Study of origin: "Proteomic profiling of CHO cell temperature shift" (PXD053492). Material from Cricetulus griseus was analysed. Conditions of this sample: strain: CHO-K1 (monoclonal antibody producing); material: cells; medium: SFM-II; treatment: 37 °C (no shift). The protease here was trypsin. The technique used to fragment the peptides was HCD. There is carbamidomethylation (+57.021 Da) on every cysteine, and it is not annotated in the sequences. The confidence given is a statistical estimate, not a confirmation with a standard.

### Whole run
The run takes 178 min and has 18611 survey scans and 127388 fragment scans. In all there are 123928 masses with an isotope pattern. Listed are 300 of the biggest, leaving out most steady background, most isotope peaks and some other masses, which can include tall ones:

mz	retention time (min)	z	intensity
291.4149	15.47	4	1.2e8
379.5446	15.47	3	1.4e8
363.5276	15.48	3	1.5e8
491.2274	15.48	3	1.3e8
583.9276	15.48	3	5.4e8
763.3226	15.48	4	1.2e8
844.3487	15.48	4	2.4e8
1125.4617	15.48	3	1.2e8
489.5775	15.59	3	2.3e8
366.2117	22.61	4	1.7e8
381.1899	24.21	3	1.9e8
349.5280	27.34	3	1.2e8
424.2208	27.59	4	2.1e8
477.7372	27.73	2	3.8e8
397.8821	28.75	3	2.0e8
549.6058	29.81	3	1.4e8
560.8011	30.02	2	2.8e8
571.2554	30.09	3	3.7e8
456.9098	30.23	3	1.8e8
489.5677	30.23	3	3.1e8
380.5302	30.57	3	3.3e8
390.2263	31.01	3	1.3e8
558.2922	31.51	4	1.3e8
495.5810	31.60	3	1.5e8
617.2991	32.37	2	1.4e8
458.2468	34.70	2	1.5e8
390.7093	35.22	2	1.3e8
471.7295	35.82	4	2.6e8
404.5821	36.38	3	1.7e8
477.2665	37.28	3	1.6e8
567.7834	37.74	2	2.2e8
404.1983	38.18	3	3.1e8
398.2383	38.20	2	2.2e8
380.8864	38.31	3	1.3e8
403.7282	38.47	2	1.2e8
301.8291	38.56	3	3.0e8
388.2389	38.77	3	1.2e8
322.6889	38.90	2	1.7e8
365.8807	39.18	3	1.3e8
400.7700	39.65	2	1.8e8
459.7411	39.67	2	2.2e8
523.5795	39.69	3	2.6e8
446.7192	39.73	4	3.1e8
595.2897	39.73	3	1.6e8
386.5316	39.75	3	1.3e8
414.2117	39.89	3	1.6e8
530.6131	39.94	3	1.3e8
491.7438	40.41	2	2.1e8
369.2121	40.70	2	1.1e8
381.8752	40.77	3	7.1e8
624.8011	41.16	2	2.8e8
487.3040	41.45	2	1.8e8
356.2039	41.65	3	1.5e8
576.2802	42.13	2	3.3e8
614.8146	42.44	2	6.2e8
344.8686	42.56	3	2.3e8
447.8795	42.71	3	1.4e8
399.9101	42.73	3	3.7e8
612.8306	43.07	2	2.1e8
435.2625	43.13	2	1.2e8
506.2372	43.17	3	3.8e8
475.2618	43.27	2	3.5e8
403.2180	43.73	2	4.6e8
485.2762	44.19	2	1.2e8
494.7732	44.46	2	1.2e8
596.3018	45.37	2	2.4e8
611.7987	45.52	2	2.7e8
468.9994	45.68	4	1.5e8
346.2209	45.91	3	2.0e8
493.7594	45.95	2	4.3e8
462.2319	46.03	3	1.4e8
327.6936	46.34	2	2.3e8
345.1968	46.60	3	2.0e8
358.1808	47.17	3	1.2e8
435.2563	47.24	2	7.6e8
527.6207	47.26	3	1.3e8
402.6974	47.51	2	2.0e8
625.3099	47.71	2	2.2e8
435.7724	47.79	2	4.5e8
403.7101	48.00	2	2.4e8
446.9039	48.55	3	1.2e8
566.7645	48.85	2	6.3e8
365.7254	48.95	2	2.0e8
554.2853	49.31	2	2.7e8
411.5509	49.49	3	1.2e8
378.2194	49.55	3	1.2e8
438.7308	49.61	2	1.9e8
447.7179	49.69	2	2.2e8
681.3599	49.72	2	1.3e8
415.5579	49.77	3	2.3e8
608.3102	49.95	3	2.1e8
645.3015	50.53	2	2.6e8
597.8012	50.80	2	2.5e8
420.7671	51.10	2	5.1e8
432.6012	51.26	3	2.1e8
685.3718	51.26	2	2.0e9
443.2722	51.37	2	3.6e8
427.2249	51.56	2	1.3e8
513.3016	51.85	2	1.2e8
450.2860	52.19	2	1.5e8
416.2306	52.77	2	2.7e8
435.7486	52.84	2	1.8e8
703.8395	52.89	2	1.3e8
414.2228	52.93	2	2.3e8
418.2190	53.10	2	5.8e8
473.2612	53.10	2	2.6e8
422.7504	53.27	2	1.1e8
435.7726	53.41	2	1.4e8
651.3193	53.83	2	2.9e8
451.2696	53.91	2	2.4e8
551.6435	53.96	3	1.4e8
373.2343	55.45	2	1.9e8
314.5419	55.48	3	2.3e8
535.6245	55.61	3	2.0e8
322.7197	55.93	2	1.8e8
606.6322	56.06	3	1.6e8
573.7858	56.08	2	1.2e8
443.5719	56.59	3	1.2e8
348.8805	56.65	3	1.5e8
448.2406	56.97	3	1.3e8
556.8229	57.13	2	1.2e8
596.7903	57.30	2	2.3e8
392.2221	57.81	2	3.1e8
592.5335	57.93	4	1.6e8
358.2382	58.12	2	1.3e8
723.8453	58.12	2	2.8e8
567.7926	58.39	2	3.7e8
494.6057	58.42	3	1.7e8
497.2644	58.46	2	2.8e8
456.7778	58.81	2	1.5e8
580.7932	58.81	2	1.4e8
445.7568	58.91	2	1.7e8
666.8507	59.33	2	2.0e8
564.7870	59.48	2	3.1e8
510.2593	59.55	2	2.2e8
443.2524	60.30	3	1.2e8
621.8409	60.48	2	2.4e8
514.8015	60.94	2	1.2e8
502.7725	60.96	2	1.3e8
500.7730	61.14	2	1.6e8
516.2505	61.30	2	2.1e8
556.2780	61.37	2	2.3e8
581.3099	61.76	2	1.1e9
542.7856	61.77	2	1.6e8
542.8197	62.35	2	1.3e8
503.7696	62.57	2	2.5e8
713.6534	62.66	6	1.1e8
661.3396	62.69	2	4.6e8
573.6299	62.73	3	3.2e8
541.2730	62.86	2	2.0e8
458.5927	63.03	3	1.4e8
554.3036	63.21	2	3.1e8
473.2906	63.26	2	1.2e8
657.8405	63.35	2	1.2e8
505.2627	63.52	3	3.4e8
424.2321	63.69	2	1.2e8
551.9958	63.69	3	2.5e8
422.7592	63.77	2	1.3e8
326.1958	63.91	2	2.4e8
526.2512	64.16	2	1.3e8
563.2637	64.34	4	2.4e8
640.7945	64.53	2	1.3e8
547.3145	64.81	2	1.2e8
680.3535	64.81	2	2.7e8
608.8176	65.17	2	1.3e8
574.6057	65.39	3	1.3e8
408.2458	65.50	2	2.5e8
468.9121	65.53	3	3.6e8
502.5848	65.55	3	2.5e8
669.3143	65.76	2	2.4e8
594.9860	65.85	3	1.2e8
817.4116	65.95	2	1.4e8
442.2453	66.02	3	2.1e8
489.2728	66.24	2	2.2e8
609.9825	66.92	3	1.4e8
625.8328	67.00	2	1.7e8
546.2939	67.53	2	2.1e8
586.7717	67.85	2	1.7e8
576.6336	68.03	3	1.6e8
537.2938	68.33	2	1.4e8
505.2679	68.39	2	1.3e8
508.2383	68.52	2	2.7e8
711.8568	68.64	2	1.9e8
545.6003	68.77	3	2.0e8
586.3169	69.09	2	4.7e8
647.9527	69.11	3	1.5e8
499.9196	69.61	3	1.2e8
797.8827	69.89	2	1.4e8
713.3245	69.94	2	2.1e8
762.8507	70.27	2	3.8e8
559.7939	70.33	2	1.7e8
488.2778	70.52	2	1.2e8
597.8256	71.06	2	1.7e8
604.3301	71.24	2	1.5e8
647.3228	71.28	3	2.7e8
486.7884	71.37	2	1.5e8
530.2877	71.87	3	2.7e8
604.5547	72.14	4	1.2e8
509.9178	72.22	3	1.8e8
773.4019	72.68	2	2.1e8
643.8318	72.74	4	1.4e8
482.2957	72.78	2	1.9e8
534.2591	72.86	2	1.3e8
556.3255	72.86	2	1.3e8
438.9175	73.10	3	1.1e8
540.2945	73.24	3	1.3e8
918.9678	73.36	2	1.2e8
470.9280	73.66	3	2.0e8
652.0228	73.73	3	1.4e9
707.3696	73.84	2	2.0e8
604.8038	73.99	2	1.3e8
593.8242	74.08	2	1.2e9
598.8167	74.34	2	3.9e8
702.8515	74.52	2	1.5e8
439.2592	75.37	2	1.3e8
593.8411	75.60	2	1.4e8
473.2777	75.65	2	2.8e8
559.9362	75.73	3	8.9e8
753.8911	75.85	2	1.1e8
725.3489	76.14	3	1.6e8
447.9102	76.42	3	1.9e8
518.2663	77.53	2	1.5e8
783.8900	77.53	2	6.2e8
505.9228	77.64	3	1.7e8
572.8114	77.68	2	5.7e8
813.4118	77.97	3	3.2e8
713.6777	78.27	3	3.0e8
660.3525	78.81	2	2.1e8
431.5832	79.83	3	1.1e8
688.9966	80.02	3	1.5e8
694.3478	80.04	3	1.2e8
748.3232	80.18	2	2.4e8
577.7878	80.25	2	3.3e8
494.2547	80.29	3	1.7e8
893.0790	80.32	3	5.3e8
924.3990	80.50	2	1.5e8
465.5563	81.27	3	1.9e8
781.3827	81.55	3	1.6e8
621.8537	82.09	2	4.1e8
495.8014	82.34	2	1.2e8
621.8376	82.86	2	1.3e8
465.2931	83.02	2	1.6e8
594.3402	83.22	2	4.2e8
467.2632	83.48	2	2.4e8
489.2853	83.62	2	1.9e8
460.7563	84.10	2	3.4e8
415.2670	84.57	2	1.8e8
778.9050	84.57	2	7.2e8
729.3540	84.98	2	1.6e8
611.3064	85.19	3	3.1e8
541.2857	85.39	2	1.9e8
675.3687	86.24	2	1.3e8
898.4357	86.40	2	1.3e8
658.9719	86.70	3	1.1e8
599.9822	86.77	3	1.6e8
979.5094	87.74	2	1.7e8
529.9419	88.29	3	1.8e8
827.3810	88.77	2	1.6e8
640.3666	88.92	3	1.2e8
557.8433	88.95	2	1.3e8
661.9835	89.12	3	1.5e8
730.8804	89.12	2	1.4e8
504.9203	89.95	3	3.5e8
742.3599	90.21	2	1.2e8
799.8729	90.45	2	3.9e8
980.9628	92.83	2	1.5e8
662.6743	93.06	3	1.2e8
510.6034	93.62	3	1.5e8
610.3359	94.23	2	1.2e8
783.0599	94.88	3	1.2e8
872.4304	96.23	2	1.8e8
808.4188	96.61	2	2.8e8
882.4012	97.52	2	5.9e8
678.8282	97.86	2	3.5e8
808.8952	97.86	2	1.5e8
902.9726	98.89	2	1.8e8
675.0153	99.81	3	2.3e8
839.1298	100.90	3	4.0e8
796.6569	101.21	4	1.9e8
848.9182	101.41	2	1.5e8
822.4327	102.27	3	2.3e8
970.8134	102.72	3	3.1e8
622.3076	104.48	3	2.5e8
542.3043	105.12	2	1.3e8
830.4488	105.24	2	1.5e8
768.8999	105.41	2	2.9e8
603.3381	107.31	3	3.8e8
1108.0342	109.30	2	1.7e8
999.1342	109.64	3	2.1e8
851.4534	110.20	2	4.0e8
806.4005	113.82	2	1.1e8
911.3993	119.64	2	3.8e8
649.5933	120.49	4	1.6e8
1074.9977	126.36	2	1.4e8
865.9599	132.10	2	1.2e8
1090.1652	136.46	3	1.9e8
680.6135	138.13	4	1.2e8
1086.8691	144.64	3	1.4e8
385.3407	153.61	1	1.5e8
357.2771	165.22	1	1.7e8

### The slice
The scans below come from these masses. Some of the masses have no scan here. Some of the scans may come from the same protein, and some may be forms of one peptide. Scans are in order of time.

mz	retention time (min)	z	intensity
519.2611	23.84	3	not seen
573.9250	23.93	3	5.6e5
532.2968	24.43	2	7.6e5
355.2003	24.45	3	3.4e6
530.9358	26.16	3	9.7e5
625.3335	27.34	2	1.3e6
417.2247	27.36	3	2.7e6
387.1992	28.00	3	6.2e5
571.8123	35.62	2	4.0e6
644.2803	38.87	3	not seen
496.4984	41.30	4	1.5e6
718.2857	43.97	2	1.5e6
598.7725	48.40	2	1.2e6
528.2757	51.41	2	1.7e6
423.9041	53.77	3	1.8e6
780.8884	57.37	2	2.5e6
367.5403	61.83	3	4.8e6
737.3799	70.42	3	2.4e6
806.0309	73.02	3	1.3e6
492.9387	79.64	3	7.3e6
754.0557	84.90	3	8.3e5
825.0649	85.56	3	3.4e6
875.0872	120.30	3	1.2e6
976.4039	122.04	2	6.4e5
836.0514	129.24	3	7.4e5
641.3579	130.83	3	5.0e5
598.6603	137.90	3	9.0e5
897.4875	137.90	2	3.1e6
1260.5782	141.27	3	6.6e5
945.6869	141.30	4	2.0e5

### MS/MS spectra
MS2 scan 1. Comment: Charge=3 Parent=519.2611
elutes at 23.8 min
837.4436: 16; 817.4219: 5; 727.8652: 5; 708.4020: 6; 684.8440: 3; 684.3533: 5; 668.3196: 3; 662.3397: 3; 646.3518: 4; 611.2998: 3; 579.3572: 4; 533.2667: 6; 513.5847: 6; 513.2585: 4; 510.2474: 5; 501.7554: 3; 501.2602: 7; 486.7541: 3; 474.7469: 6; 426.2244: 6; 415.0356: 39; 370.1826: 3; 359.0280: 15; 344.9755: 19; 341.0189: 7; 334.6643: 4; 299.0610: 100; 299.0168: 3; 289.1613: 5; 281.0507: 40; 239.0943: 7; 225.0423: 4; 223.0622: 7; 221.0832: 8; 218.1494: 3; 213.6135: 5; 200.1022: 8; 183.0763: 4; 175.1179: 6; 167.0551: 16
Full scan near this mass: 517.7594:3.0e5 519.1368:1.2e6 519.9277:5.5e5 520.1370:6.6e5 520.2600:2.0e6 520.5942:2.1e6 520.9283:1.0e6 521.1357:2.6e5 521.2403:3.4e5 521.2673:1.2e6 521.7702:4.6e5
Top hit: TSFRPVEAGGQHGGR (confidence 99%)
Fragment ions: 175.1179 y1; 213.6135 y4++; 289.1613 y3; 334.6643 y7++; 370.1826 y8++; 426.2244 y4; 501.7554 b10++; 513.2585 precursor-H2O+++; 513.5847 precursor-NH3+++; 611.2998 y6; 668.3196 y7; 684.3533 y13++; 727.8652 y14++; 817.4219 b7

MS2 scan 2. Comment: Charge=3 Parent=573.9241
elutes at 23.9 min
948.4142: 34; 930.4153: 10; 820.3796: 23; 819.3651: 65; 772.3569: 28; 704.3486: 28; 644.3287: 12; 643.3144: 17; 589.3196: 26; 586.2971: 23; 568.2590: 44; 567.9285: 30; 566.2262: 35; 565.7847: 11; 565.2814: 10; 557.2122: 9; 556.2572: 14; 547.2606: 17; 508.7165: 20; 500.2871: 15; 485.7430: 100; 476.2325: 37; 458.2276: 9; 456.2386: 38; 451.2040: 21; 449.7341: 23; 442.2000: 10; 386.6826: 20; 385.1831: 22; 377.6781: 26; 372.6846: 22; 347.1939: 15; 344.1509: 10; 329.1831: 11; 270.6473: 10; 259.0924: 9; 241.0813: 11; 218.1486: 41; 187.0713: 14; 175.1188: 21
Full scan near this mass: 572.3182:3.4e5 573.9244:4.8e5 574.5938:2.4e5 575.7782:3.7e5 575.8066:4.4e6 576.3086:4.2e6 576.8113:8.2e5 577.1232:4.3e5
Top hit: RKDADGEEDDIEEAK (confidence 99%)
Fragment ions: 187.0713 internal DA; 218.1486 y2; 241.0813 internal EE-H2O; 259.0924 internal EE; 329.1831 y3-H2O; 347.1939 y3; 377.6781 b7-H2O++; 386.6826 b7++; 442.2000 b8-H2O++; 451.2040 b8++; 458.2276 y4-H2O; 476.2325 y4; 508.7165 b9++; 566.2262 b10++; 567.9285 precursor-H2O+++; 568.2590 precursor-NH3+++; 586.2971 b5; 589.3196 y5; 643.3144 b6; 704.3486 y6; 772.3569 b7; 819.3651 y7; 930.4153 y8-H2O; 948.4142 y8

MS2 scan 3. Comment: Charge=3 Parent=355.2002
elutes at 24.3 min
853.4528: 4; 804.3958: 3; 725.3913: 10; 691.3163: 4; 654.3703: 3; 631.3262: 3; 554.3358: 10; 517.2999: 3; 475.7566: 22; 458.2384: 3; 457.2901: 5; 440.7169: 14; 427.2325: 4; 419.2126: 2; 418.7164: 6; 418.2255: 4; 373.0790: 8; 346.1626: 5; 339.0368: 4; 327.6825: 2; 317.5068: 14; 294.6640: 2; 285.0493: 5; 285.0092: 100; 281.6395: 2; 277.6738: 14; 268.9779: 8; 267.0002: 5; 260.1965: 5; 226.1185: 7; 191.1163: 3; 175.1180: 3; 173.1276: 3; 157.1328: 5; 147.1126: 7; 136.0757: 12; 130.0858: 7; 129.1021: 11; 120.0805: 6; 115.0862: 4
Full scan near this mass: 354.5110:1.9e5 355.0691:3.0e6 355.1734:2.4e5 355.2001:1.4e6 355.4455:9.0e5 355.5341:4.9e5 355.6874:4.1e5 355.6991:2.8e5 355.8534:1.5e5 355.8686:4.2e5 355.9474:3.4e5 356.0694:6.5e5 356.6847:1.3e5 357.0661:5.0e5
Top hit: LPQAHQELK (confidence 99%)
Fragment ions: 129.1021 y1-H2O; 130.0858 y1-NH3; 147.1126 y1; 260.1965 y2; 317.5068 y8+++; 327.6825 y5++; 418.2255 y7-H2O++; 418.7164 y7-NH3++; 427.2325 y7++; 475.7566 y8++; 517.2999 y4; 691.3163 internal PQAHQE; 725.3913 y6; 804.3958 b7; 853.4528 y7

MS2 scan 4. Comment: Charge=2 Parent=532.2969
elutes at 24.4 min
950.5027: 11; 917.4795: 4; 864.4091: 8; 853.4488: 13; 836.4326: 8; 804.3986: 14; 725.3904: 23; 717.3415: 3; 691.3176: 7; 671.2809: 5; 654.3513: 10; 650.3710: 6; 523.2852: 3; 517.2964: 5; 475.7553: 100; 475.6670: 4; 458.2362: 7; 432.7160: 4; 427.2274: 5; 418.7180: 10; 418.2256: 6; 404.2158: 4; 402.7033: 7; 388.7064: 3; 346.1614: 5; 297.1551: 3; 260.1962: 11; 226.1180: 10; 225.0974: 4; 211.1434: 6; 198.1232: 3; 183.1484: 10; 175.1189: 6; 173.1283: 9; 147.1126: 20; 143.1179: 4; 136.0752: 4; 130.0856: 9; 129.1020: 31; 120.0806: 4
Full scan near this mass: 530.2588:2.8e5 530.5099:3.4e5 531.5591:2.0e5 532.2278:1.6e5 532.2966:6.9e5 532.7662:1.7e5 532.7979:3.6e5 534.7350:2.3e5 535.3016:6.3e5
Same neutral mass as scan 3, in a different charge state and at about the same time. Shared peaks include that scan's b7, y1, y2, y4, y6, y7, y7++ and y8++.
Top hit: LPQAHQELK (confidence 99%)
Fragment ions: 129.1020 y1-H2O; 130.0856 y1-NH3; 147.1126 y1; 183.1484 a2; 198.1232 internal PQ-CO; 211.1434 b2; 226.1180 internal PQ; 260.1962 y2; 297.1551 internal PQA; 402.7033 b7++; 418.2256 y7-H2O++; 418.7180 y7-NH3++; 427.2274 y7++; 475.7553 y8++; 517.2964 y4; 654.3513 y5; 691.3176 internal PQAHQE; 725.3904 y6; 804.3986 b7; 853.4488 y7; 917.4795 b8; 950.5027 y8

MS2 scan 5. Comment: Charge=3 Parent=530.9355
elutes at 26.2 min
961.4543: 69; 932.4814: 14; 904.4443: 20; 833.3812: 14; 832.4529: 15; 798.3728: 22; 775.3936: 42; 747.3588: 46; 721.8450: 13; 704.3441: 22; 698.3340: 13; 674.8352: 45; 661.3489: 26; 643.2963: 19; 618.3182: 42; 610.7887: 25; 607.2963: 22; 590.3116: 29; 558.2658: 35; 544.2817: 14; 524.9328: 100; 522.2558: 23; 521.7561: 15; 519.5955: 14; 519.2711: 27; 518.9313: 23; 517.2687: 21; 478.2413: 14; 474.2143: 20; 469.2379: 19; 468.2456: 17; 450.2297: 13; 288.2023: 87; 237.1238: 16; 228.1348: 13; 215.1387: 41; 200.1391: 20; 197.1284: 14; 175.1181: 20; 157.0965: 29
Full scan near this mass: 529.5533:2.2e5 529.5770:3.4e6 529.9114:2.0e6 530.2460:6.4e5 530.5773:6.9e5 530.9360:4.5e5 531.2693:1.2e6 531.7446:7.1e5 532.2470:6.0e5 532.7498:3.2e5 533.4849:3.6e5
Top hit: EIKDTEKETNDLR (confidence 99%)
Fragment ions: 175.1181 y1; 215.1387 a2; 288.2023 y2; 450.2297 y11+++; 468.2456 b4-H2O; 474.2143 internal KDTE; 478.2413 b8-H2O++; 517.2687 y4; 524.9328 precursor-H2O+++; 610.7887 y10++; 618.3182 y5; 643.2963 b11-H2O++; 674.8352 y11++; 698.3340 b6-H2O; 747.3588 y6
Apparently also in the isolation window: VGENADSQIK (2+), giving 157.0965 b2; 590.3116 y5; 661.3489 y6; 775.3936 y7; 961.4543 y9

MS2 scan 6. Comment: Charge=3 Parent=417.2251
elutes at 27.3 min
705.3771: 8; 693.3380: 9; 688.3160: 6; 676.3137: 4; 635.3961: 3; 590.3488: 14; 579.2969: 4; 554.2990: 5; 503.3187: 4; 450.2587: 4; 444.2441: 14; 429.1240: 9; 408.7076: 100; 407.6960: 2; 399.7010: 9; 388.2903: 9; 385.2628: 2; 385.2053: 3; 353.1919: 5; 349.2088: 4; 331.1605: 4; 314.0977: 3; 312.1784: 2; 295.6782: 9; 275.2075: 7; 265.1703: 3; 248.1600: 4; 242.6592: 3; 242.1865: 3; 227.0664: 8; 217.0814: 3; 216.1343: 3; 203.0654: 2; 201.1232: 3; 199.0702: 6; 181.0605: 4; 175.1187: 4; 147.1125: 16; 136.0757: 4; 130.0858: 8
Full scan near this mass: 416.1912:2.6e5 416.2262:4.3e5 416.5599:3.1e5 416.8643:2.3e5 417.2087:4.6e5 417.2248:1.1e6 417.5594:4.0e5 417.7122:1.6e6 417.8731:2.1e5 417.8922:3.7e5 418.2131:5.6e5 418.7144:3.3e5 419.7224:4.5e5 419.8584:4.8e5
Top hit: SKDIINETTTK (confidence 99%)
Fragment ions: 130.0858 y1-NH3; 147.1125 y1; 216.1343 b2; 248.1600 y2; 331.1605 b3; 349.2088 y3; 444.2441 b4; 450.2587 y4; 579.2969 y5; 676.3137 y6-NH3; 693.3380 y6

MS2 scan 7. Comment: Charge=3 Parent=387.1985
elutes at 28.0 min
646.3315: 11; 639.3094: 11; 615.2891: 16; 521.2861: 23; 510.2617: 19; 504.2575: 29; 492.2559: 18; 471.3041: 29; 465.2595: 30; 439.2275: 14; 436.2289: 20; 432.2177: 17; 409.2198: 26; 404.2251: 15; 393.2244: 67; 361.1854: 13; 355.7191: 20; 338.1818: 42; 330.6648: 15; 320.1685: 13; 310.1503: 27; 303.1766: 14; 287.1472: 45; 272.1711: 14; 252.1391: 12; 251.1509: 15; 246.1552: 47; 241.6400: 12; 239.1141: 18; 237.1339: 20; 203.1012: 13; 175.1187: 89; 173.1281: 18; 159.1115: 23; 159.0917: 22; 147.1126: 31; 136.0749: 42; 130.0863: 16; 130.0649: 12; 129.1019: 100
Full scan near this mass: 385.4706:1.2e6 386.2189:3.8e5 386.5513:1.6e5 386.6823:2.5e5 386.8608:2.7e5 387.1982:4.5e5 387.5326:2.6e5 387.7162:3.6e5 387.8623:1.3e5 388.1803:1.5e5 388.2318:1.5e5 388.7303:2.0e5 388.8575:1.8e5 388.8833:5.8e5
Top hit: ATHVTEQFAR (confidence 99%)
Fragment ions: 175.1187 y1; 246.1552 y2; 310.1503 b3; 320.1685 internal THV-H2O; 338.1818 internal THV; 393.2244 y3; 409.2198 b4; 439.2275 internal THVT; 492.2559 b5-H2O; 504.2575 y4-NH3; 510.2617 b5; 521.2861 y4; 639.3094 b6

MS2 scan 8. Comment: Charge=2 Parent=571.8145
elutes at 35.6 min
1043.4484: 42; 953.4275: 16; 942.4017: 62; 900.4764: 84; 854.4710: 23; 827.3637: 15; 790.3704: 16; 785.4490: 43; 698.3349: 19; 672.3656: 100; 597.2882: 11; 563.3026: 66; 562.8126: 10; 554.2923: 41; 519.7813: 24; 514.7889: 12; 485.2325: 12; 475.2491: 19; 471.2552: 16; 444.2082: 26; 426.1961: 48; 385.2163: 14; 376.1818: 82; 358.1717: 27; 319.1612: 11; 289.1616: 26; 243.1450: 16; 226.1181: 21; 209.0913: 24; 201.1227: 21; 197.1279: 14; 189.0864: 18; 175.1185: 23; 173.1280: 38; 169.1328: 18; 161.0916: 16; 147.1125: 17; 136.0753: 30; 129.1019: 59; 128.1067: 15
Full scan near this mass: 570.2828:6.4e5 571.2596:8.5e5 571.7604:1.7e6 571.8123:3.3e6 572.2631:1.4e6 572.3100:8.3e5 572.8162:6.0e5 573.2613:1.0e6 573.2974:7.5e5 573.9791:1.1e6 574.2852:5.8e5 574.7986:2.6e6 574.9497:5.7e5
Top hit: NKDLPESALR (confidence 75%)
Fragment ions: 175.1185 y1; 226.1181 b2-NH3; 243.1450 b2; 358.1717 b3; 471.2552 b4; 514.7889 y9++; 563.3026 precursor-NH3++; 672.3656 y6; 785.4490 y7; 900.4764 y8

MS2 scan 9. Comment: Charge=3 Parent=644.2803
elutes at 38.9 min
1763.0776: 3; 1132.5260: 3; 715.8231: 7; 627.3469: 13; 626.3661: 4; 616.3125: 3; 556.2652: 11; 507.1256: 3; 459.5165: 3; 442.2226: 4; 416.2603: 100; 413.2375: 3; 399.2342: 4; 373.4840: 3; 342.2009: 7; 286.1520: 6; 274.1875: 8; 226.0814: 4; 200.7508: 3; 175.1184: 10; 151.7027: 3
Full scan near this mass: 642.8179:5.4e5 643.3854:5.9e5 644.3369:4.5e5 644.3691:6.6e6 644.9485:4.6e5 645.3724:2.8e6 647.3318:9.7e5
Top hit: ENQEDGFPMHDGKGDVR (confidence 90%)
Fragment ions: 175.1184 y1; 226.0814 b2-H2O; 274.1875 y2; 442.2226 y8++; 556.2652 y10++; 715.8231 y13++

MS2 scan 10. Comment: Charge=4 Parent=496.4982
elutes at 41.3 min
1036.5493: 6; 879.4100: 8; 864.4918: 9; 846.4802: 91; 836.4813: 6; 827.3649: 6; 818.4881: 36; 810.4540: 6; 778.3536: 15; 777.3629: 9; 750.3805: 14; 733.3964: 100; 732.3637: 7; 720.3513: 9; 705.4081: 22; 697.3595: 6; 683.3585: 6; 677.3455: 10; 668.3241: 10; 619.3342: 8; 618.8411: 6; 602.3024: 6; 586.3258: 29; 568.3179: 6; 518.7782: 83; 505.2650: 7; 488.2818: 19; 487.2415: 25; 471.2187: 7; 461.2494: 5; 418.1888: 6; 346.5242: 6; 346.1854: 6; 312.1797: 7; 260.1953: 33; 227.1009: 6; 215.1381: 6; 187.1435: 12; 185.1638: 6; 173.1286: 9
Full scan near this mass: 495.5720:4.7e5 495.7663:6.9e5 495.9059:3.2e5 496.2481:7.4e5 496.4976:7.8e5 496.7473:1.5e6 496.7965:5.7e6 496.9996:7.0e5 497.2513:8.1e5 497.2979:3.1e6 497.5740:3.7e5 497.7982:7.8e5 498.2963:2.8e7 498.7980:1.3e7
Top hit: TTNTAEESLPEIQKEHR (confidence 90%)
Fragment ions: 312.1797 y2; 346.1854 y8+++; 418.1888 b4; 461.2494 y7-H2O++; 471.2187 b5-H2O; 518.7782 y8++; 618.8411 y10++; 683.3585 y11++; 810.4540 y6; 1036.5493 y8

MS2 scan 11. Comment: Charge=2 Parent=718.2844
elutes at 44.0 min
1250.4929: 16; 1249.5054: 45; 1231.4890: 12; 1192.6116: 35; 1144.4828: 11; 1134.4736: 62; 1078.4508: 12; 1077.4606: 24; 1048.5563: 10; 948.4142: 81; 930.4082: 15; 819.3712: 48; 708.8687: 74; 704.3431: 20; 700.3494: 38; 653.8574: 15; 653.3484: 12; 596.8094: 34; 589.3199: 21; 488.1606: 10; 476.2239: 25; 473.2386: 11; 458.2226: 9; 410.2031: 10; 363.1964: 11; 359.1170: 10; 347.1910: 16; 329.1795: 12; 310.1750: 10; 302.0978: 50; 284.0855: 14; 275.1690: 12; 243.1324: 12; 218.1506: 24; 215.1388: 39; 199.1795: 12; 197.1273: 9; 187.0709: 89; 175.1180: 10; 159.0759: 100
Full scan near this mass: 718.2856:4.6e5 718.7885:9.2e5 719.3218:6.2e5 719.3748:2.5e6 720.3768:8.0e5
Relative to scan 2, this peptide measures about 284.20 Da lighter. Recurring here: that scan's y2, y3, y5, y6, y7 and y8. Shifted by that mass: scan 2's b5 to 302.0978 (b3 here), b6 to 359.1170 (b4 here), b7 to 488.1606 (b5 here).
Top hit: DADGEEDDIEEAK (confidence 99%)
Fragment ions: 159.0759 a2; 187.0709 b2; 215.1388 internal IE-CO; 218.1506 y2; 243.1324 internal IE; 284.0855 b3-H2O; 302.0978 b3; 329.1795 y3-H2O; 347.1910 y3; 359.1170 b4; 458.2226 y4-H2O; 488.1606 b5; 589.3199 y5; 704.3431 y6; 819.3712 y7; 930.4082 y8-H2O; 948.4142 y8; 1077.4606 y9; 1134.4736 y10; 1231.4890 y11-H2O; 1249.5054 y11

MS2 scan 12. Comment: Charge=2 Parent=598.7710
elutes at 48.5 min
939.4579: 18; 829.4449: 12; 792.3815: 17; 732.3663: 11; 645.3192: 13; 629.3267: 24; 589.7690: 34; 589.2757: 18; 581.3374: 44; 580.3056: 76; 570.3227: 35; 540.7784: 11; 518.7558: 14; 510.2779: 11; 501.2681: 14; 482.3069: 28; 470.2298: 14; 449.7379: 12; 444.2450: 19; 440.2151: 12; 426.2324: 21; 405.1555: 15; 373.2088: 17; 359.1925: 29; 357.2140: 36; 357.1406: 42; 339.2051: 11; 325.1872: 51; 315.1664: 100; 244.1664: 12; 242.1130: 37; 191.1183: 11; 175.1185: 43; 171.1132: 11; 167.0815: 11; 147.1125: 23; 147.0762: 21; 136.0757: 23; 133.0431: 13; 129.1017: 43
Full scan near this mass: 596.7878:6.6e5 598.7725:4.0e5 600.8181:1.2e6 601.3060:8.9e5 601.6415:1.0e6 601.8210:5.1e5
Top hit: CPFYAAQPDK (confidence 99%)
Fragment ions: 129.1017 y1-H2O; 133.0431 a1; 136.0757 immonium Y; 147.1125 y1; 315.1664 y6++; 359.1925 y3; 405.1555 b3; 470.2298 y8++; 518.7558 y9++; 589.7690 precursor-H2O++; 629.3267 y6; 792.3815 y7; 939.4579 y8

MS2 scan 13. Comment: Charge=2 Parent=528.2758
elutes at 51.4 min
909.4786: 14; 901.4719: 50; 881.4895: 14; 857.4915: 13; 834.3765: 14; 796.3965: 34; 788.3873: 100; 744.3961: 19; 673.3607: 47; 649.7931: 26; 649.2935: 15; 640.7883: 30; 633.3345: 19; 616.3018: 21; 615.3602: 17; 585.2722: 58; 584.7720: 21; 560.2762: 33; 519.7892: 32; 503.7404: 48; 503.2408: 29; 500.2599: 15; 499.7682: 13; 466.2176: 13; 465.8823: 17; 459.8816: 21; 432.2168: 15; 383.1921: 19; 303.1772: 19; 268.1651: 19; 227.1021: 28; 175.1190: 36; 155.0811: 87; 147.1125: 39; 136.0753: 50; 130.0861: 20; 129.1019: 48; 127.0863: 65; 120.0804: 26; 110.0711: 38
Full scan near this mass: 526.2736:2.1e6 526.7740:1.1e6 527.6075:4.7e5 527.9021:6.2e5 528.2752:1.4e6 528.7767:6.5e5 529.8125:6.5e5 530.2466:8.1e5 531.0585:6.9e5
Top hit: GPLDLQEQR (confidence 99%)
Fragment ions: 127.0863 a2; 155.0811 b2; 175.1190 y1; 268.1651 b3; 303.1772 y2; 383.1921 b4; 432.2168 y3; 499.7682 y8++; 560.2762 y4; 673.3607 y5; 788.3873 y6; 901.4719 y7

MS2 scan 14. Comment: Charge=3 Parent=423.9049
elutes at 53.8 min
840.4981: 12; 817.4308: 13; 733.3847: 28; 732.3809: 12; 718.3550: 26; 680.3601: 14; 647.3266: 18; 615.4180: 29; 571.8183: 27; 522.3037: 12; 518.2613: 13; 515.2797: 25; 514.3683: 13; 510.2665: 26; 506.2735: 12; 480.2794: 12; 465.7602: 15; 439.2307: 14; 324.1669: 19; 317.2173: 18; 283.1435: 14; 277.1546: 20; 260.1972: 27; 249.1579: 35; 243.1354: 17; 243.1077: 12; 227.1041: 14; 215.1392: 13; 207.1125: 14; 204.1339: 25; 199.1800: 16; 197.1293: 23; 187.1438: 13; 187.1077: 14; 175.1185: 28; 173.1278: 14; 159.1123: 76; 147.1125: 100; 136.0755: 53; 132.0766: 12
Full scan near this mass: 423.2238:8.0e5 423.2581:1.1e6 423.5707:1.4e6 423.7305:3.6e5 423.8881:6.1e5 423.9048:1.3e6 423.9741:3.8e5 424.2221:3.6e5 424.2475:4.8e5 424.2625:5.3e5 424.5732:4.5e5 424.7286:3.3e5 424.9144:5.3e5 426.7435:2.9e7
Top hit: PELLVAHAYTR (confidence 99%)
Fragment ions: 136.0755 immonium Y; 175.1185 y1; 227.1041 b2; 324.1669 y5++; 439.2307 y3; 465.7602 y8++; 510.2665 y4; 522.3037 y9++; 647.3266 y5; 718.3550 y6; 817.4308 y7

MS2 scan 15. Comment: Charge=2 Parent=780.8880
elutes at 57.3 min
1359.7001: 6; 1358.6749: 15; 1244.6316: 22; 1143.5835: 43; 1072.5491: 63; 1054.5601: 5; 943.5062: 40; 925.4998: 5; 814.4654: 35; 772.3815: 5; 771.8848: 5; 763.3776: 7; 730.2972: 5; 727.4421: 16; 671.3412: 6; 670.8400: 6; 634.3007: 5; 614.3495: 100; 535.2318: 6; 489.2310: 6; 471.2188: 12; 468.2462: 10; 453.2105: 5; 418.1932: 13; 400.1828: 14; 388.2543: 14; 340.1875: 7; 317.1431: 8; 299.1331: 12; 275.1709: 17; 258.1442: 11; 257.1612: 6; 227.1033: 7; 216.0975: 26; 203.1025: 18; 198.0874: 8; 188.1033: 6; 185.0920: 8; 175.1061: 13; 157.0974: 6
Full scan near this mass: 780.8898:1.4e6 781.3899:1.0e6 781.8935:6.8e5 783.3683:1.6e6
Against scan 10, this peptide measures about 422.20 Da lighter. Shared peaks include that scan's b4. Moved by the same mass: scan 10's y6 to 388.2543 (y3 here), y8 to 614.3495 (y5 here).
Top hit: TTNTAEESLPEIQK (confidence 99%)
Fragment ions: 175.1061 a2; 185.0920 b2-H2O; 188.1033 internal TN-CO; 198.0874 internal TN-H2O; 203.1025 b2; 216.0975 internal TN; 227.1033 internal PE; 257.1612 y2-H2O; 258.1442 y2-NH3; 275.1709 y2; 299.1331 b3-H2O; 317.1431 b3; 340.1875 internal LPE; 388.2543 y3; 400.1828 b4-H2O; 418.1932 b4; 468.2462 internal PEIQ; 471.2188 b5-H2O; 489.2310 b5; 614.3495 y5; 670.8400 y12-H2O++; 671.3412 y12-H2O++ 13C; 771.8848 precursor-H2O++; 772.3815 precursor-NH3++; 814.4654 y7; 925.4998 y8-H2O; 943.5062 y8; 1072.5491 y9; 1143.5835 y10; 1244.6316 y11; 1358.6749 y12

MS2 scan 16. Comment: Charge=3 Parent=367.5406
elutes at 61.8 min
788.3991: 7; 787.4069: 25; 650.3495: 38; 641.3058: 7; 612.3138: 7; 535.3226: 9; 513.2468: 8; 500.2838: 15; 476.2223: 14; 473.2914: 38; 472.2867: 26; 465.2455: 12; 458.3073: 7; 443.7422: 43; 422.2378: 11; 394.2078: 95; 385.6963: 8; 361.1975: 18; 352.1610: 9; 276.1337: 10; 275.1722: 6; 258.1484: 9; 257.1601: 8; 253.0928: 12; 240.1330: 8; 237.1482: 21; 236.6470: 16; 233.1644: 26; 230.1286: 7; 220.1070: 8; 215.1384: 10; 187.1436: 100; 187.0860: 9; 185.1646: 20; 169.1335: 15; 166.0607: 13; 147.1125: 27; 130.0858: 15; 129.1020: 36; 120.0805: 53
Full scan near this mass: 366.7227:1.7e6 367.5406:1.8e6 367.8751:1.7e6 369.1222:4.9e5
Top hit: TLVHDLFQK (confidence 99%)
Fragment ions: 120.0805 immonium F; 129.1020 y1-H2O; 130.0858 y1-NH3; 147.1125 y1; 187.1436 a2; 215.1384 b2; 253.0928 internal HD; 257.1601 y2-H2O; 275.1722 y2; 276.1337 internal FQ; 352.1610 internal VHD; 385.6963 y6-NH3++; 394.2078 y6++; 422.2378 y3; 443.7422 y7++; 465.2455 internal LVHD; 500.2838 y8++; 513.2468 internal HDLF; 535.3226 y4; 650.3495 y5; 787.4069 y6

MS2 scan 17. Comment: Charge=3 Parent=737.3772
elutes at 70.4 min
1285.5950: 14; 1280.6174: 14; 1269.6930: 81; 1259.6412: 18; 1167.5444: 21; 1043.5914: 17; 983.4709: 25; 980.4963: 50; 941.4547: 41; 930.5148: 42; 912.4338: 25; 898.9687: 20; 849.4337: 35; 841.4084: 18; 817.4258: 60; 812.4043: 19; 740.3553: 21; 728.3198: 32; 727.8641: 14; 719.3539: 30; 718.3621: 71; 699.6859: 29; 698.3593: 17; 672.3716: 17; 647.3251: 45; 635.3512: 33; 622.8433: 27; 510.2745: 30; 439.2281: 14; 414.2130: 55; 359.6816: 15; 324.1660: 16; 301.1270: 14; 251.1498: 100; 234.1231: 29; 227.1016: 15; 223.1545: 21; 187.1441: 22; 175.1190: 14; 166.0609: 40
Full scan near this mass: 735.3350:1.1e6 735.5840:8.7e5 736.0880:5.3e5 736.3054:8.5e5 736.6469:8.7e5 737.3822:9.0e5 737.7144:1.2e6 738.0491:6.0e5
Relative to scan 14, this peptide measures about 940.42 Da heavier. The peaks in common include scan 14's y1, y3, y5, y5++, y6 and y7. Moved by the same mass: scan 14's b2 to 1167.5444 (b10 here).
Top hit: IHYVGQNEPELLVAHAYTR (confidence 99%)
Fragment ions: 175.1190 y1; 223.1545 a2; 227.1016 internal EP; 251.1498 b2; 301.1270 internal HY; 324.1660 y5++; 359.6816 y6++; 414.2130 b3; 439.2281 y3; 635.3512 y11++; 647.3251 y5; 698.3593 b6; 699.6859 y18+++; 718.3621 y6; 812.4043 b7; 817.4258 y7; 849.4337 y15++; 898.9687 y16++; 930.5148 y8; 941.4547 b8; 980.4963 y17++; 1043.5914 y9; 1167.5444 b10; 1269.6930 y11; 1280.6174 b11

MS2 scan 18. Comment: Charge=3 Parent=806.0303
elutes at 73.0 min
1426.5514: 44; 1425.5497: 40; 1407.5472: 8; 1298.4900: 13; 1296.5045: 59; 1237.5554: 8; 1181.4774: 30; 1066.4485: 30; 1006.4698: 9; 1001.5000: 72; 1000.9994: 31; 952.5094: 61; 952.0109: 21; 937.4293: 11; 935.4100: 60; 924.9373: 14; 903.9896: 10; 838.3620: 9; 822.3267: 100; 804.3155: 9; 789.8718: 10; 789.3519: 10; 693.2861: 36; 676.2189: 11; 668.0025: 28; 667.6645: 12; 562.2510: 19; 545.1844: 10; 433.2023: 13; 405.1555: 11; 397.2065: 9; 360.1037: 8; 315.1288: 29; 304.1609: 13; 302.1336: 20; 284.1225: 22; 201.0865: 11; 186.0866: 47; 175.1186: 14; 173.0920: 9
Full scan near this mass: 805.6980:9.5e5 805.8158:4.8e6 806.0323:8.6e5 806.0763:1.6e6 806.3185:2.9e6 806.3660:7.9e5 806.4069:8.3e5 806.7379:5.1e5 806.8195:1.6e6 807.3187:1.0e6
Top hit: CPFYAAQPDKGTLEGSN(deam)CPFR (confidence 20%) / CPFYAAQPDKGTLEGSNCPFR with an M+1 precursor (confidence 5%)
Fragment ions, taking the likeliest candidate: 175.1186 y1; 562.2510 y4-NH3; 789.8718 b14++; 838.3620 b7; 924.9373 y17++; 935.4100 b8; 1006.4698 y18++

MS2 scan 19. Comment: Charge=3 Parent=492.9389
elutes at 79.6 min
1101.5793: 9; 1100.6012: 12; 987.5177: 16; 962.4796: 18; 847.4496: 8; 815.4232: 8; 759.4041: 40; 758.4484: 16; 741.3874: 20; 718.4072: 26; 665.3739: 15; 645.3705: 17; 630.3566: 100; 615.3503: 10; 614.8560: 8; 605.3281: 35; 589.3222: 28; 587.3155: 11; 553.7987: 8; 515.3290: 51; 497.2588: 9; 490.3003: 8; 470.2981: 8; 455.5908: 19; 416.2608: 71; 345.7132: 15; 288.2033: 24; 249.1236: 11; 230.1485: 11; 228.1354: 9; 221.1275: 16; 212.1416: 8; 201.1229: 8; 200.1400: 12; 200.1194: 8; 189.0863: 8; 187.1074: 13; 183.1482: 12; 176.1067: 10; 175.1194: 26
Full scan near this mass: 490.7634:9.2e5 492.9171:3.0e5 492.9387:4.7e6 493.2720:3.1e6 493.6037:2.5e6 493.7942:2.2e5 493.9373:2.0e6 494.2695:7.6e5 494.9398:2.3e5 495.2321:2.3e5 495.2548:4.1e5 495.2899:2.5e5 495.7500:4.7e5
Top hit: FTKLDLEDVQLR (confidence 99%)
Fragment ions: 175.1194 y1; 200.1194 y3-NH3++; 200.1400 internal VQ-CO; 212.1416 internal TK-H2O; 221.1275 a2; 228.1354 internal VQ; 230.1485 internal TK; 249.1236 b2; 288.2033 y2; 416.2608 y3; 470.2981 internal KLDL; 490.3003 b4; 515.3290 y4; 587.3155 b5-H2O; 605.3281 b5; 614.8560 y10++; 630.3566 y5; 665.3739 y11++; 718.4072 b6; 741.3874 y6-H2O; 759.4041 y6; 847.4496 b7; 962.4796 b8; 987.5177 y8; 1100.6012 y9

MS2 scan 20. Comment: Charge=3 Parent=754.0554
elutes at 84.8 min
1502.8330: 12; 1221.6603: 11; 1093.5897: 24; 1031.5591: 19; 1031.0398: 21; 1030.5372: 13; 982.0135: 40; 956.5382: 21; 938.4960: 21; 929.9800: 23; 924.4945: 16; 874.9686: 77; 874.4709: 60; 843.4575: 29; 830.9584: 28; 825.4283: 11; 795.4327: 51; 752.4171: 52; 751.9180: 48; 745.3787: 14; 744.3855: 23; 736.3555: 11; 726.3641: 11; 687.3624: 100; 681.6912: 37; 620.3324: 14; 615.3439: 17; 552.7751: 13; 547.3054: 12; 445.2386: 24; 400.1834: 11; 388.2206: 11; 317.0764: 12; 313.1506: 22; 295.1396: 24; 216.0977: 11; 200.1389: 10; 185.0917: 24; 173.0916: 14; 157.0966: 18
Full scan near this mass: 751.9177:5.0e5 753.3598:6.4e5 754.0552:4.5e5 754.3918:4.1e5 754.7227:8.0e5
Top hit: EAPSQSASPALQHLVEGLGPSGK (confidence 99%)
Fragment ions: 157.0966 internal PS-CO; 173.0916 a2; 185.0917 internal PS; 216.0977 internal SQ; 295.1396 internal PSQ-H2O; 313.1506 internal PSQ; 388.2206 y4; 400.1834 internal PSQS; 445.2386 y5; 547.3054 y11++; 615.3439 y7; 687.3624 y21+++; 744.3855 y8; 751.9180 y15++; 752.4171 y15++ 13C; 795.4327 y16++; 830.9584 y17++; 843.4575 y9; 874.4709 y18++; 874.9686 y18++ 13C; 929.9800 y19-NH3++; 938.4960 y19++; 956.5382 y10; 982.0135 y20++; 1030.5372 y21++; 1031.0398 y21++ 13C; 1093.5897 y11; 1221.6603 y12; 1502.8330 y15

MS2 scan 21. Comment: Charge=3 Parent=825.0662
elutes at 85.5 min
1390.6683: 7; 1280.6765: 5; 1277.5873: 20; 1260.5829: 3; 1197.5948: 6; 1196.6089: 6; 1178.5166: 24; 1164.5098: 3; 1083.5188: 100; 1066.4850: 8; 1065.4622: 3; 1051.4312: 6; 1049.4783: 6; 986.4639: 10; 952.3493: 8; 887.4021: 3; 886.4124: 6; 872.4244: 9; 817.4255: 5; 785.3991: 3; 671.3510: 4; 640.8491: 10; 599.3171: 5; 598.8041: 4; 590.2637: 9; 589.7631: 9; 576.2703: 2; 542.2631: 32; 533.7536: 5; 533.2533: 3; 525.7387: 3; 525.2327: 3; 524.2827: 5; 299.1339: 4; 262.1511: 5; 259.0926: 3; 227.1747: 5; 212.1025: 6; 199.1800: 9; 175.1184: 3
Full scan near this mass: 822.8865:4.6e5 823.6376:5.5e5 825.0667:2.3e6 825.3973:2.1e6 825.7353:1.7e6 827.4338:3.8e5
Top hit: IIDKEGDDYEVIPNSNFYVSR (confidence 99%)
Fragment ions: 175.1184 y1; 199.1800 a2; 212.1025 internal PN; 227.1747 b2; 262.1511 y2; 299.1339 internal PNS; 524.2827 y4; 533.2533 y9-H2O++; 533.7536 y9-NH3++; 542.2631 y9++; 589.7631 b10++; 590.2637 b10++ 13C; 598.8041 y10++; 671.3510 y5; 785.3991 y6; 872.4244 y7; 886.4124 b8; 986.4639 y8; 1049.4783 b9; 1083.5188 y9; 1178.5166 b10; 1196.6089 y10; 1277.5873 b11; 1390.6683 b12

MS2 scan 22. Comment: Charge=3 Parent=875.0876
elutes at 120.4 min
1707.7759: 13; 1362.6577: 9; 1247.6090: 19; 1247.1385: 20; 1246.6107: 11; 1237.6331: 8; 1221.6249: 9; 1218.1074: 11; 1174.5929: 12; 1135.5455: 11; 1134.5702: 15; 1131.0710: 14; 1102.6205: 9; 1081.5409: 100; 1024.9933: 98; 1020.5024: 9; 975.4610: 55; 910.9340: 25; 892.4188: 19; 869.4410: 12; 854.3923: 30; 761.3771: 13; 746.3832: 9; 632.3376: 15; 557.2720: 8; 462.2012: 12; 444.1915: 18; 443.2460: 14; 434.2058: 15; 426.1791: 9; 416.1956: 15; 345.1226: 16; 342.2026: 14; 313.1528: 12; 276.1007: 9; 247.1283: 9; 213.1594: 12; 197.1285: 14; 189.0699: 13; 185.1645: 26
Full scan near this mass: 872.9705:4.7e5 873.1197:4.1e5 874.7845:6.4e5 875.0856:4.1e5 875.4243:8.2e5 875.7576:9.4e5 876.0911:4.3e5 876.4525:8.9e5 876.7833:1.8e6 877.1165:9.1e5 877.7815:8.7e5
Top hit: MGSSVIVEISEEEVNKMESQLER (confidence 99%)
Fragment ions: 185.1645 internal VI-CO; 189.0699 b2; 213.1594 internal VI; 276.1007 b3; 342.2026 internal IVE; 345.1226 b4-H2O; 434.2058 a5; 444.1915 b5-H2O; 462.2012 b5; 557.2720 b6-H2O; 632.3376 y5; 761.3771 y6; 854.3923 y14++; 892.4188 y7; 910.9340 y15++; 975.4610 y16++; 1020.5024 y8; 1024.9933 y17++; 1081.5409 y18++; 1131.0710 y19++; 1134.5702 y9; 1174.5929 y20++; 1218.1074 y21++; 1246.6107 y22++; 1362.6577 y11; 1707.7759 y14

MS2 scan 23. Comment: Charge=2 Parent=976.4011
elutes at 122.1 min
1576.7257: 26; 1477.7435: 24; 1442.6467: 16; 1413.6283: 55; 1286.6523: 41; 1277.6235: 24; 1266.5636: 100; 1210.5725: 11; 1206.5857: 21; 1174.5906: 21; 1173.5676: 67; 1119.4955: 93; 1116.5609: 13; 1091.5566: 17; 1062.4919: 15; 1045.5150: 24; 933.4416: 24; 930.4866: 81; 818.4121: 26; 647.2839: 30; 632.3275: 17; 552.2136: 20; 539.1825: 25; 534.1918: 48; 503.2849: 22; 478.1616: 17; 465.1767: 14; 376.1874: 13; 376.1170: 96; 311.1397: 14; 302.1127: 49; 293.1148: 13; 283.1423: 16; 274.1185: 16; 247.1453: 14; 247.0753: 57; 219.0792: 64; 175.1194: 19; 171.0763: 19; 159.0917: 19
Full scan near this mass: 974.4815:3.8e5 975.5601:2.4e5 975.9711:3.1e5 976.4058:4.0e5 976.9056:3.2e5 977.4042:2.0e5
Top hit: DMEYFFGEDWEEQVK (confidence 99%)
Fragment ions: 159.0917 immonium W; 219.0792 a2; 247.0753 b2; 293.1148 internal EY; 311.1397 internal YF; 376.1170 b3; 503.2849 y4; 539.1825 b4; 632.3275 y5; 818.4121 y6; 933.4416 y7; 1062.4919 y8; 1119.4955 y9; 1266.5636 y10; 1413.6283 y11; 1576.7257 y12
Apparently also in the isolation window: DWYSILGADPSANVSDLK (2+), giving 302.1127 b2; 465.1767 b3; 552.2136 b4; 930.4866 y9; 1045.5150 y10; 1116.5609 y11

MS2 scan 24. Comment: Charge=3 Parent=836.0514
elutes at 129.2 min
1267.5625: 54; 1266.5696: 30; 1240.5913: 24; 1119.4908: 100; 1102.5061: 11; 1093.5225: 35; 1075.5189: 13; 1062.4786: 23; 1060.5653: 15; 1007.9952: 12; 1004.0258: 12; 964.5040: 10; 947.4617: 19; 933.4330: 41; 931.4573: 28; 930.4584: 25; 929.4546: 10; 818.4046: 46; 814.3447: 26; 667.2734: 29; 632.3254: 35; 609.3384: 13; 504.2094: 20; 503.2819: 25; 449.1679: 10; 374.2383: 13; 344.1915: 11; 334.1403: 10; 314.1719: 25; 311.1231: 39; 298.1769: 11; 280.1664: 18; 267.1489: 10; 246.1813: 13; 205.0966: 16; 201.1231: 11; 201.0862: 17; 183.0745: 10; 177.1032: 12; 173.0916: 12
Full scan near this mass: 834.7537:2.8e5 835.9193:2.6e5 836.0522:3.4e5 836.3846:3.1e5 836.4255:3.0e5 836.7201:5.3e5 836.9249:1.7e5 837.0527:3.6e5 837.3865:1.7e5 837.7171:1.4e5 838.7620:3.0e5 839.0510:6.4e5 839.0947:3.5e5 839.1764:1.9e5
Against scan 23, the neutral mass is about 554.34 Da heavier. Recurring here: that scan's y4, y5, y6, y7, y8, y9 and y10. Shifted by that mass: that scan's b3 to 930.4584 (b8 here), b4 to 1093.5225 (b9 here).
Top hit: EALIKDMEYFFGEDWEEQVK (confidence 99%)
Fragment ions: 173.0916 a2; 177.1032 internal FG-CO; 183.0745 b2-H2O; 201.0862 b2; 205.0966 internal FG; 246.1813 y2; 314.1719 b3; 334.1403 internal FGE; 374.2383 y3; 449.1679 internal FGED; 503.2819 y4; 504.2094 internal KDME; 632.3254 y5; 818.4046 y6; 930.4584 b8; 931.4573 b8 13C; 933.4330 y7; 1062.4786 y8; 1075.5189 b9-H2O; 1093.5225 b9; 1119.4908 y9; 1240.5913 b10; 1266.5696 y10

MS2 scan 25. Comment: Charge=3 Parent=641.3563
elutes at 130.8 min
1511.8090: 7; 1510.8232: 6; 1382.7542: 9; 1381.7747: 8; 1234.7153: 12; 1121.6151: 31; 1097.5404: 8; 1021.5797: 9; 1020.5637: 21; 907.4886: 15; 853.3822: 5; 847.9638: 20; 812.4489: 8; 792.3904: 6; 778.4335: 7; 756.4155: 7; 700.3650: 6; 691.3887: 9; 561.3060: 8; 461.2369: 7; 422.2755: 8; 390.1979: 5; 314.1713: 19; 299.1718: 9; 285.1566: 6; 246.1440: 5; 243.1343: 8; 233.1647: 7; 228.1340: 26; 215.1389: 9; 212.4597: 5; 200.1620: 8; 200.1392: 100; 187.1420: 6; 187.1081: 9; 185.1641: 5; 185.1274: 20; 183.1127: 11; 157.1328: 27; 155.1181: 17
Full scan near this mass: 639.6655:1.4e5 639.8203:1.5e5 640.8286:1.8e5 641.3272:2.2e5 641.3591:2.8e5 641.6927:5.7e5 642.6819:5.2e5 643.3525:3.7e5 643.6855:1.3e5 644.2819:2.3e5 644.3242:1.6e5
Top hit: NIAIEFLTLENEIFKK (confidence 99%)
Fragment ions: 157.1328 internal IA-CO; 185.1274 internal IA; 187.1420 internal LT-CO; 200.1392 a2; 215.1389 internal LT; 228.1340 b2; 243.1343 internal IE; 299.1718 b3; 314.1713 internal AIE; 422.2755 y3; 461.2369 internal AIEF; 561.3060 y9++; 691.3887 y11++; 778.4335 y6; 812.4489 y13++; 847.9638 y14++; 907.4886 y7; 1020.5637 y8; 1121.6151 y9; 1234.7153 y10; 1381.7747 y11; 1510.8232 y12

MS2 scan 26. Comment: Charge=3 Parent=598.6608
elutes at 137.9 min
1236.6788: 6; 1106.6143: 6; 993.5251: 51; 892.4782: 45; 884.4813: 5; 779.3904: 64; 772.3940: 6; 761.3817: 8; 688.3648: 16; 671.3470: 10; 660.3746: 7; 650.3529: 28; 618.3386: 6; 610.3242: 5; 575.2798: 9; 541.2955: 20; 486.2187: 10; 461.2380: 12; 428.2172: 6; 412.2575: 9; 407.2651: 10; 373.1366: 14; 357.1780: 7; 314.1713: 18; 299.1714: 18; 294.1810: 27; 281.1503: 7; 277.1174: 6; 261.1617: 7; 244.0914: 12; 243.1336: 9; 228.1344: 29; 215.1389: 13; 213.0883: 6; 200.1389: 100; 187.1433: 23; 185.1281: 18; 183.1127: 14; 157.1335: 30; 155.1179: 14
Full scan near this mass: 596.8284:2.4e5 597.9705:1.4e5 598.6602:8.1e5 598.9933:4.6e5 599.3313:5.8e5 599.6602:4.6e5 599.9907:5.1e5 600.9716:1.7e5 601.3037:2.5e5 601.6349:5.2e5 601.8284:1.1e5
Relative to scan 25, this peptide measures about 128.09 Da lighter. Shared peaks include scan 25's b2 and b3. Moved by the same mass: that scan's y3 to 294.1810 (y2 here), y6 to 650.3529 (y5 here), y7 to 779.3904 (y6 here), y8 to 892.4782 (y7 here), y9 to 993.5251 (y8 here).
Top hit: NIAIEFLTLENEIFK (confidence 99%)
Fragment ions: 157.1335 internal IA-CO; 185.1281 internal IA; 187.1433 internal LT-CO; 200.1389 a2; 215.1389 internal LT; 228.1344 b2; 243.1336 internal IE; 244.0914 internal EN; 261.1617 internal FL; 277.1174 internal EF; 294.1810 y2; 299.1714 b3; 314.1713 internal AIE; 357.1780 internal LEN; 373.1366 internal ENE; 407.2651 y3; 412.2575 b4; 461.2380 internal AIEF; 486.2187 internal LENE; 541.2955 b5; 618.3386 y10-H2O++; 650.3529 y5; 660.3746 a6; 671.3470 b6-NH3; 688.3648 b6; 761.3817 y6-H2O; 779.3904 y6; 884.4813 b8-H2O; 892.4782 y7; 993.5251 y8; 1106.6143 y9

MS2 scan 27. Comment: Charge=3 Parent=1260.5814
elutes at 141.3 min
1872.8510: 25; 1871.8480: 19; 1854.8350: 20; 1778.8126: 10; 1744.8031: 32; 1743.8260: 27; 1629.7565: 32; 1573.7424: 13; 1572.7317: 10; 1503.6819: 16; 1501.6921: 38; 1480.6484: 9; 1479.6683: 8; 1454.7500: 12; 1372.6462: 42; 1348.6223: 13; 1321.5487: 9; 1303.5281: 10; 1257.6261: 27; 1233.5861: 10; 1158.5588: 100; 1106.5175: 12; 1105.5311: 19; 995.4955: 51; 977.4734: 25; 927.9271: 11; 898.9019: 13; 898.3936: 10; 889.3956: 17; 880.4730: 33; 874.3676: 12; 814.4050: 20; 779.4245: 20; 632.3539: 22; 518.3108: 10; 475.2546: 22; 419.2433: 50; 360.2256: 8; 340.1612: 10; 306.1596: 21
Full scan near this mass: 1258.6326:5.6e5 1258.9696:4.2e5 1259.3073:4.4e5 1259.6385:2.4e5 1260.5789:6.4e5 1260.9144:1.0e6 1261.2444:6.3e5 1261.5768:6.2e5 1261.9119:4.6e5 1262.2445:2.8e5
Top hit: VFLDPNQYQQDMTNTIQNGAEDVYDTFNVIMR (confidence 99%)
Fragment ions: 306.1596 y2; 340.1612 internal PNQ; 360.2256 b3; 419.2433 y3; 475.2546 b4; 518.3108 y4; 632.3539 y5; 779.4245 y6; 814.4050 b7; 880.4730 y7; 927.9271 y16-NH3++; 977.4734 b8; 995.4955 y8; 1105.5311 b9; 1158.5588 y9; 1233.5861 b10; 1257.6261 y10; 1348.6223 b11; 1372.6462 y11; 1479.6683 b12; 1501.6921 y12; 1572.7317 y13; 1573.7424 y13 13C; 1629.7565 y14; 1854.8350 y16-NH3; 1871.8480 y16; 1872.8510 y16 13C

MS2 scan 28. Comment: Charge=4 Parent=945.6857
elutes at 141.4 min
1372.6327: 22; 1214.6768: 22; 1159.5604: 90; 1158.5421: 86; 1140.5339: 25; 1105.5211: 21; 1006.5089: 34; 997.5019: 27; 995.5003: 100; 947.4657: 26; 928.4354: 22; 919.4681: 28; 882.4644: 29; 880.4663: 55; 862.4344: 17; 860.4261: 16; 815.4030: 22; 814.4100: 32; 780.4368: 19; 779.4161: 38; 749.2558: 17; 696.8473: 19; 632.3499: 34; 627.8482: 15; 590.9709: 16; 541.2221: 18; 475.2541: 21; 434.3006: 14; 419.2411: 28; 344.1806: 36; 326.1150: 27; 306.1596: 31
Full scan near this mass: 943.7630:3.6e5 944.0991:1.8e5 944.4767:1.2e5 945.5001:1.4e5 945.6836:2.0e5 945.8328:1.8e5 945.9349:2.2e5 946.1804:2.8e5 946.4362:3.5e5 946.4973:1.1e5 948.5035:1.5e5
Same neutral mass as scan 27, at another charge and at about the same time. Recurring here: scan 27's y2, y3, y5, y6, y7, y8, y9 and y11.
Top hit: VFLDPNQYQQDMTNTIQNGAEDVYDTFNVIMR (confidence 90%)
Fragment ions: 306.1596 y2; 419.2411 y3; 475.2541 b4; 632.3499 y5; 779.4161 y6; 814.4100 b7; 880.4663 y7; 995.5003 y8; 1105.5211 b9; 1140.5339 y9-H2O; 1158.5421 y9; 1372.6327 y11

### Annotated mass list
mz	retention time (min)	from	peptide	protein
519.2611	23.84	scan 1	TSFRPVEAGGQHGGR	Casc3
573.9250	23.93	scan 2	RKDADGEEDDIEEAK	Aqr
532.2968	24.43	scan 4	LPQAHQELK	Smc4
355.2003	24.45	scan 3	LPQAHQELK	Smc4
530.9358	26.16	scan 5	EIKDTEKETNDLR	Smc4
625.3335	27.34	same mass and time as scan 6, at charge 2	SKDIINETTTK	Smc4
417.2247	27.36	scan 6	SKDIINETTTK	Smc4
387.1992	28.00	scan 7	ATHVTEQFAR	Cul7
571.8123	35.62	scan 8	NKDLPESALR (uncertain)	Atic, if the peptide is right
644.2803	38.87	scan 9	ENQEDGFPMHDGKGDVR	heme oxygenase (biliverdin-producing) (A0A061HW86)
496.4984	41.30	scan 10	TTNTAEESLPEIQKEHR	Smc4
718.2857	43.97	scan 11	DADGEEDDIEEAK	Aqr
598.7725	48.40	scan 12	CPFYAAQPDK	heme oxygenase (biliverdin-producing) (A0A061HW86)
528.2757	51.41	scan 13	GPLDLQEQR	Cul7
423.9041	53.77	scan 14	PELLVAHAYTR	heme oxygenase (biliverdin-producing) (A0A061HW86)
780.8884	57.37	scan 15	TTNTAEESLPEIQK	Smc4
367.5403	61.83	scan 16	TLVHDLFQK	Smc4
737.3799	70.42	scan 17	IHYVGQNEPELLVAHAYTR	heme oxygenase (biliverdin-producing) (A0A061HW86)
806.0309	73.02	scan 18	CPFYAAQPDKGTLEGSN(deam)CPFR (only a guess)	heme oxygenase (biliverdin-producing) (A0A061HW86), if the peptide is right
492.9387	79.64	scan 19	FTKLDLEDVQLR	Smc4
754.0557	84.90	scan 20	EAPSQSASPALQHLVEGLGPSGK	Cul7
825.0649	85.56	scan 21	IIDKEGDDYEVIPNSNFYVSR	Smc4
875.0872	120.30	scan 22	MGSSVIVEISEEEVNKMESQLER	Smc4
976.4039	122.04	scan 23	DMEYFFGEDWEEQVK	heme oxygenase (biliverdin-producing) (A0A061HW86)
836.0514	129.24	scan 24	EALIKDMEYFFGEDWEEQVK	heme oxygenase (biliverdin-producing) (A0A061HW86)
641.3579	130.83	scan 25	NIAIEFLTLENEIFKK	Smc4
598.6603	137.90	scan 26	NIAIEFLTLENEIFK	Smc4
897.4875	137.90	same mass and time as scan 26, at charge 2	NIAIEFLTLENEIFK	Smc4
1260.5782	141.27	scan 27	VFLDPNQYQQDMTNTIQNGAEDVYDTFNVIMR	Aqr
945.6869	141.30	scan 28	VFLDPNQYQQDMTNTIQNGAEDVYDTFNVIMR	Aqr

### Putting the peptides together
- Scans 2, 11, 27 and 28: 3 peptides of RNA helicase aquarius (Aqr, A0A8C2MRH8). These scans cover residues 627-658 and 761-775 of its 1484 residues.
- Scans 3, 4, 5, 6, 10, 15, 16, 19, 21, 22, 25 and 26: 11 peptides of Structural maintenance of chromosomes protein (Smc4, A0A8C2MZE3). These scans cover residues 165-185, 301-316, 388-399, 433-443, 546-554, 572-580, 761-783, 945-957 and 973-989 of its 1286 residues.
- Scans 7, 13 and 20: 3 peptides of Cullin-7 isoform X1 (Cul7, A0A9J7J2Q4). These scans cover residues 634-656, 1249-1258 and 1563-1571 of its 1751 residues.
- Scans 9, 12, 14, 17, 23 and 24: 6 peptides of heme oxygenase (biliverdin-producing) (H671_7g18653, A0A061HW86). These scans cover residues 139-158, 170-188, 279-295 and 297-306 of its 348 residues. Scan 18 may belong here too.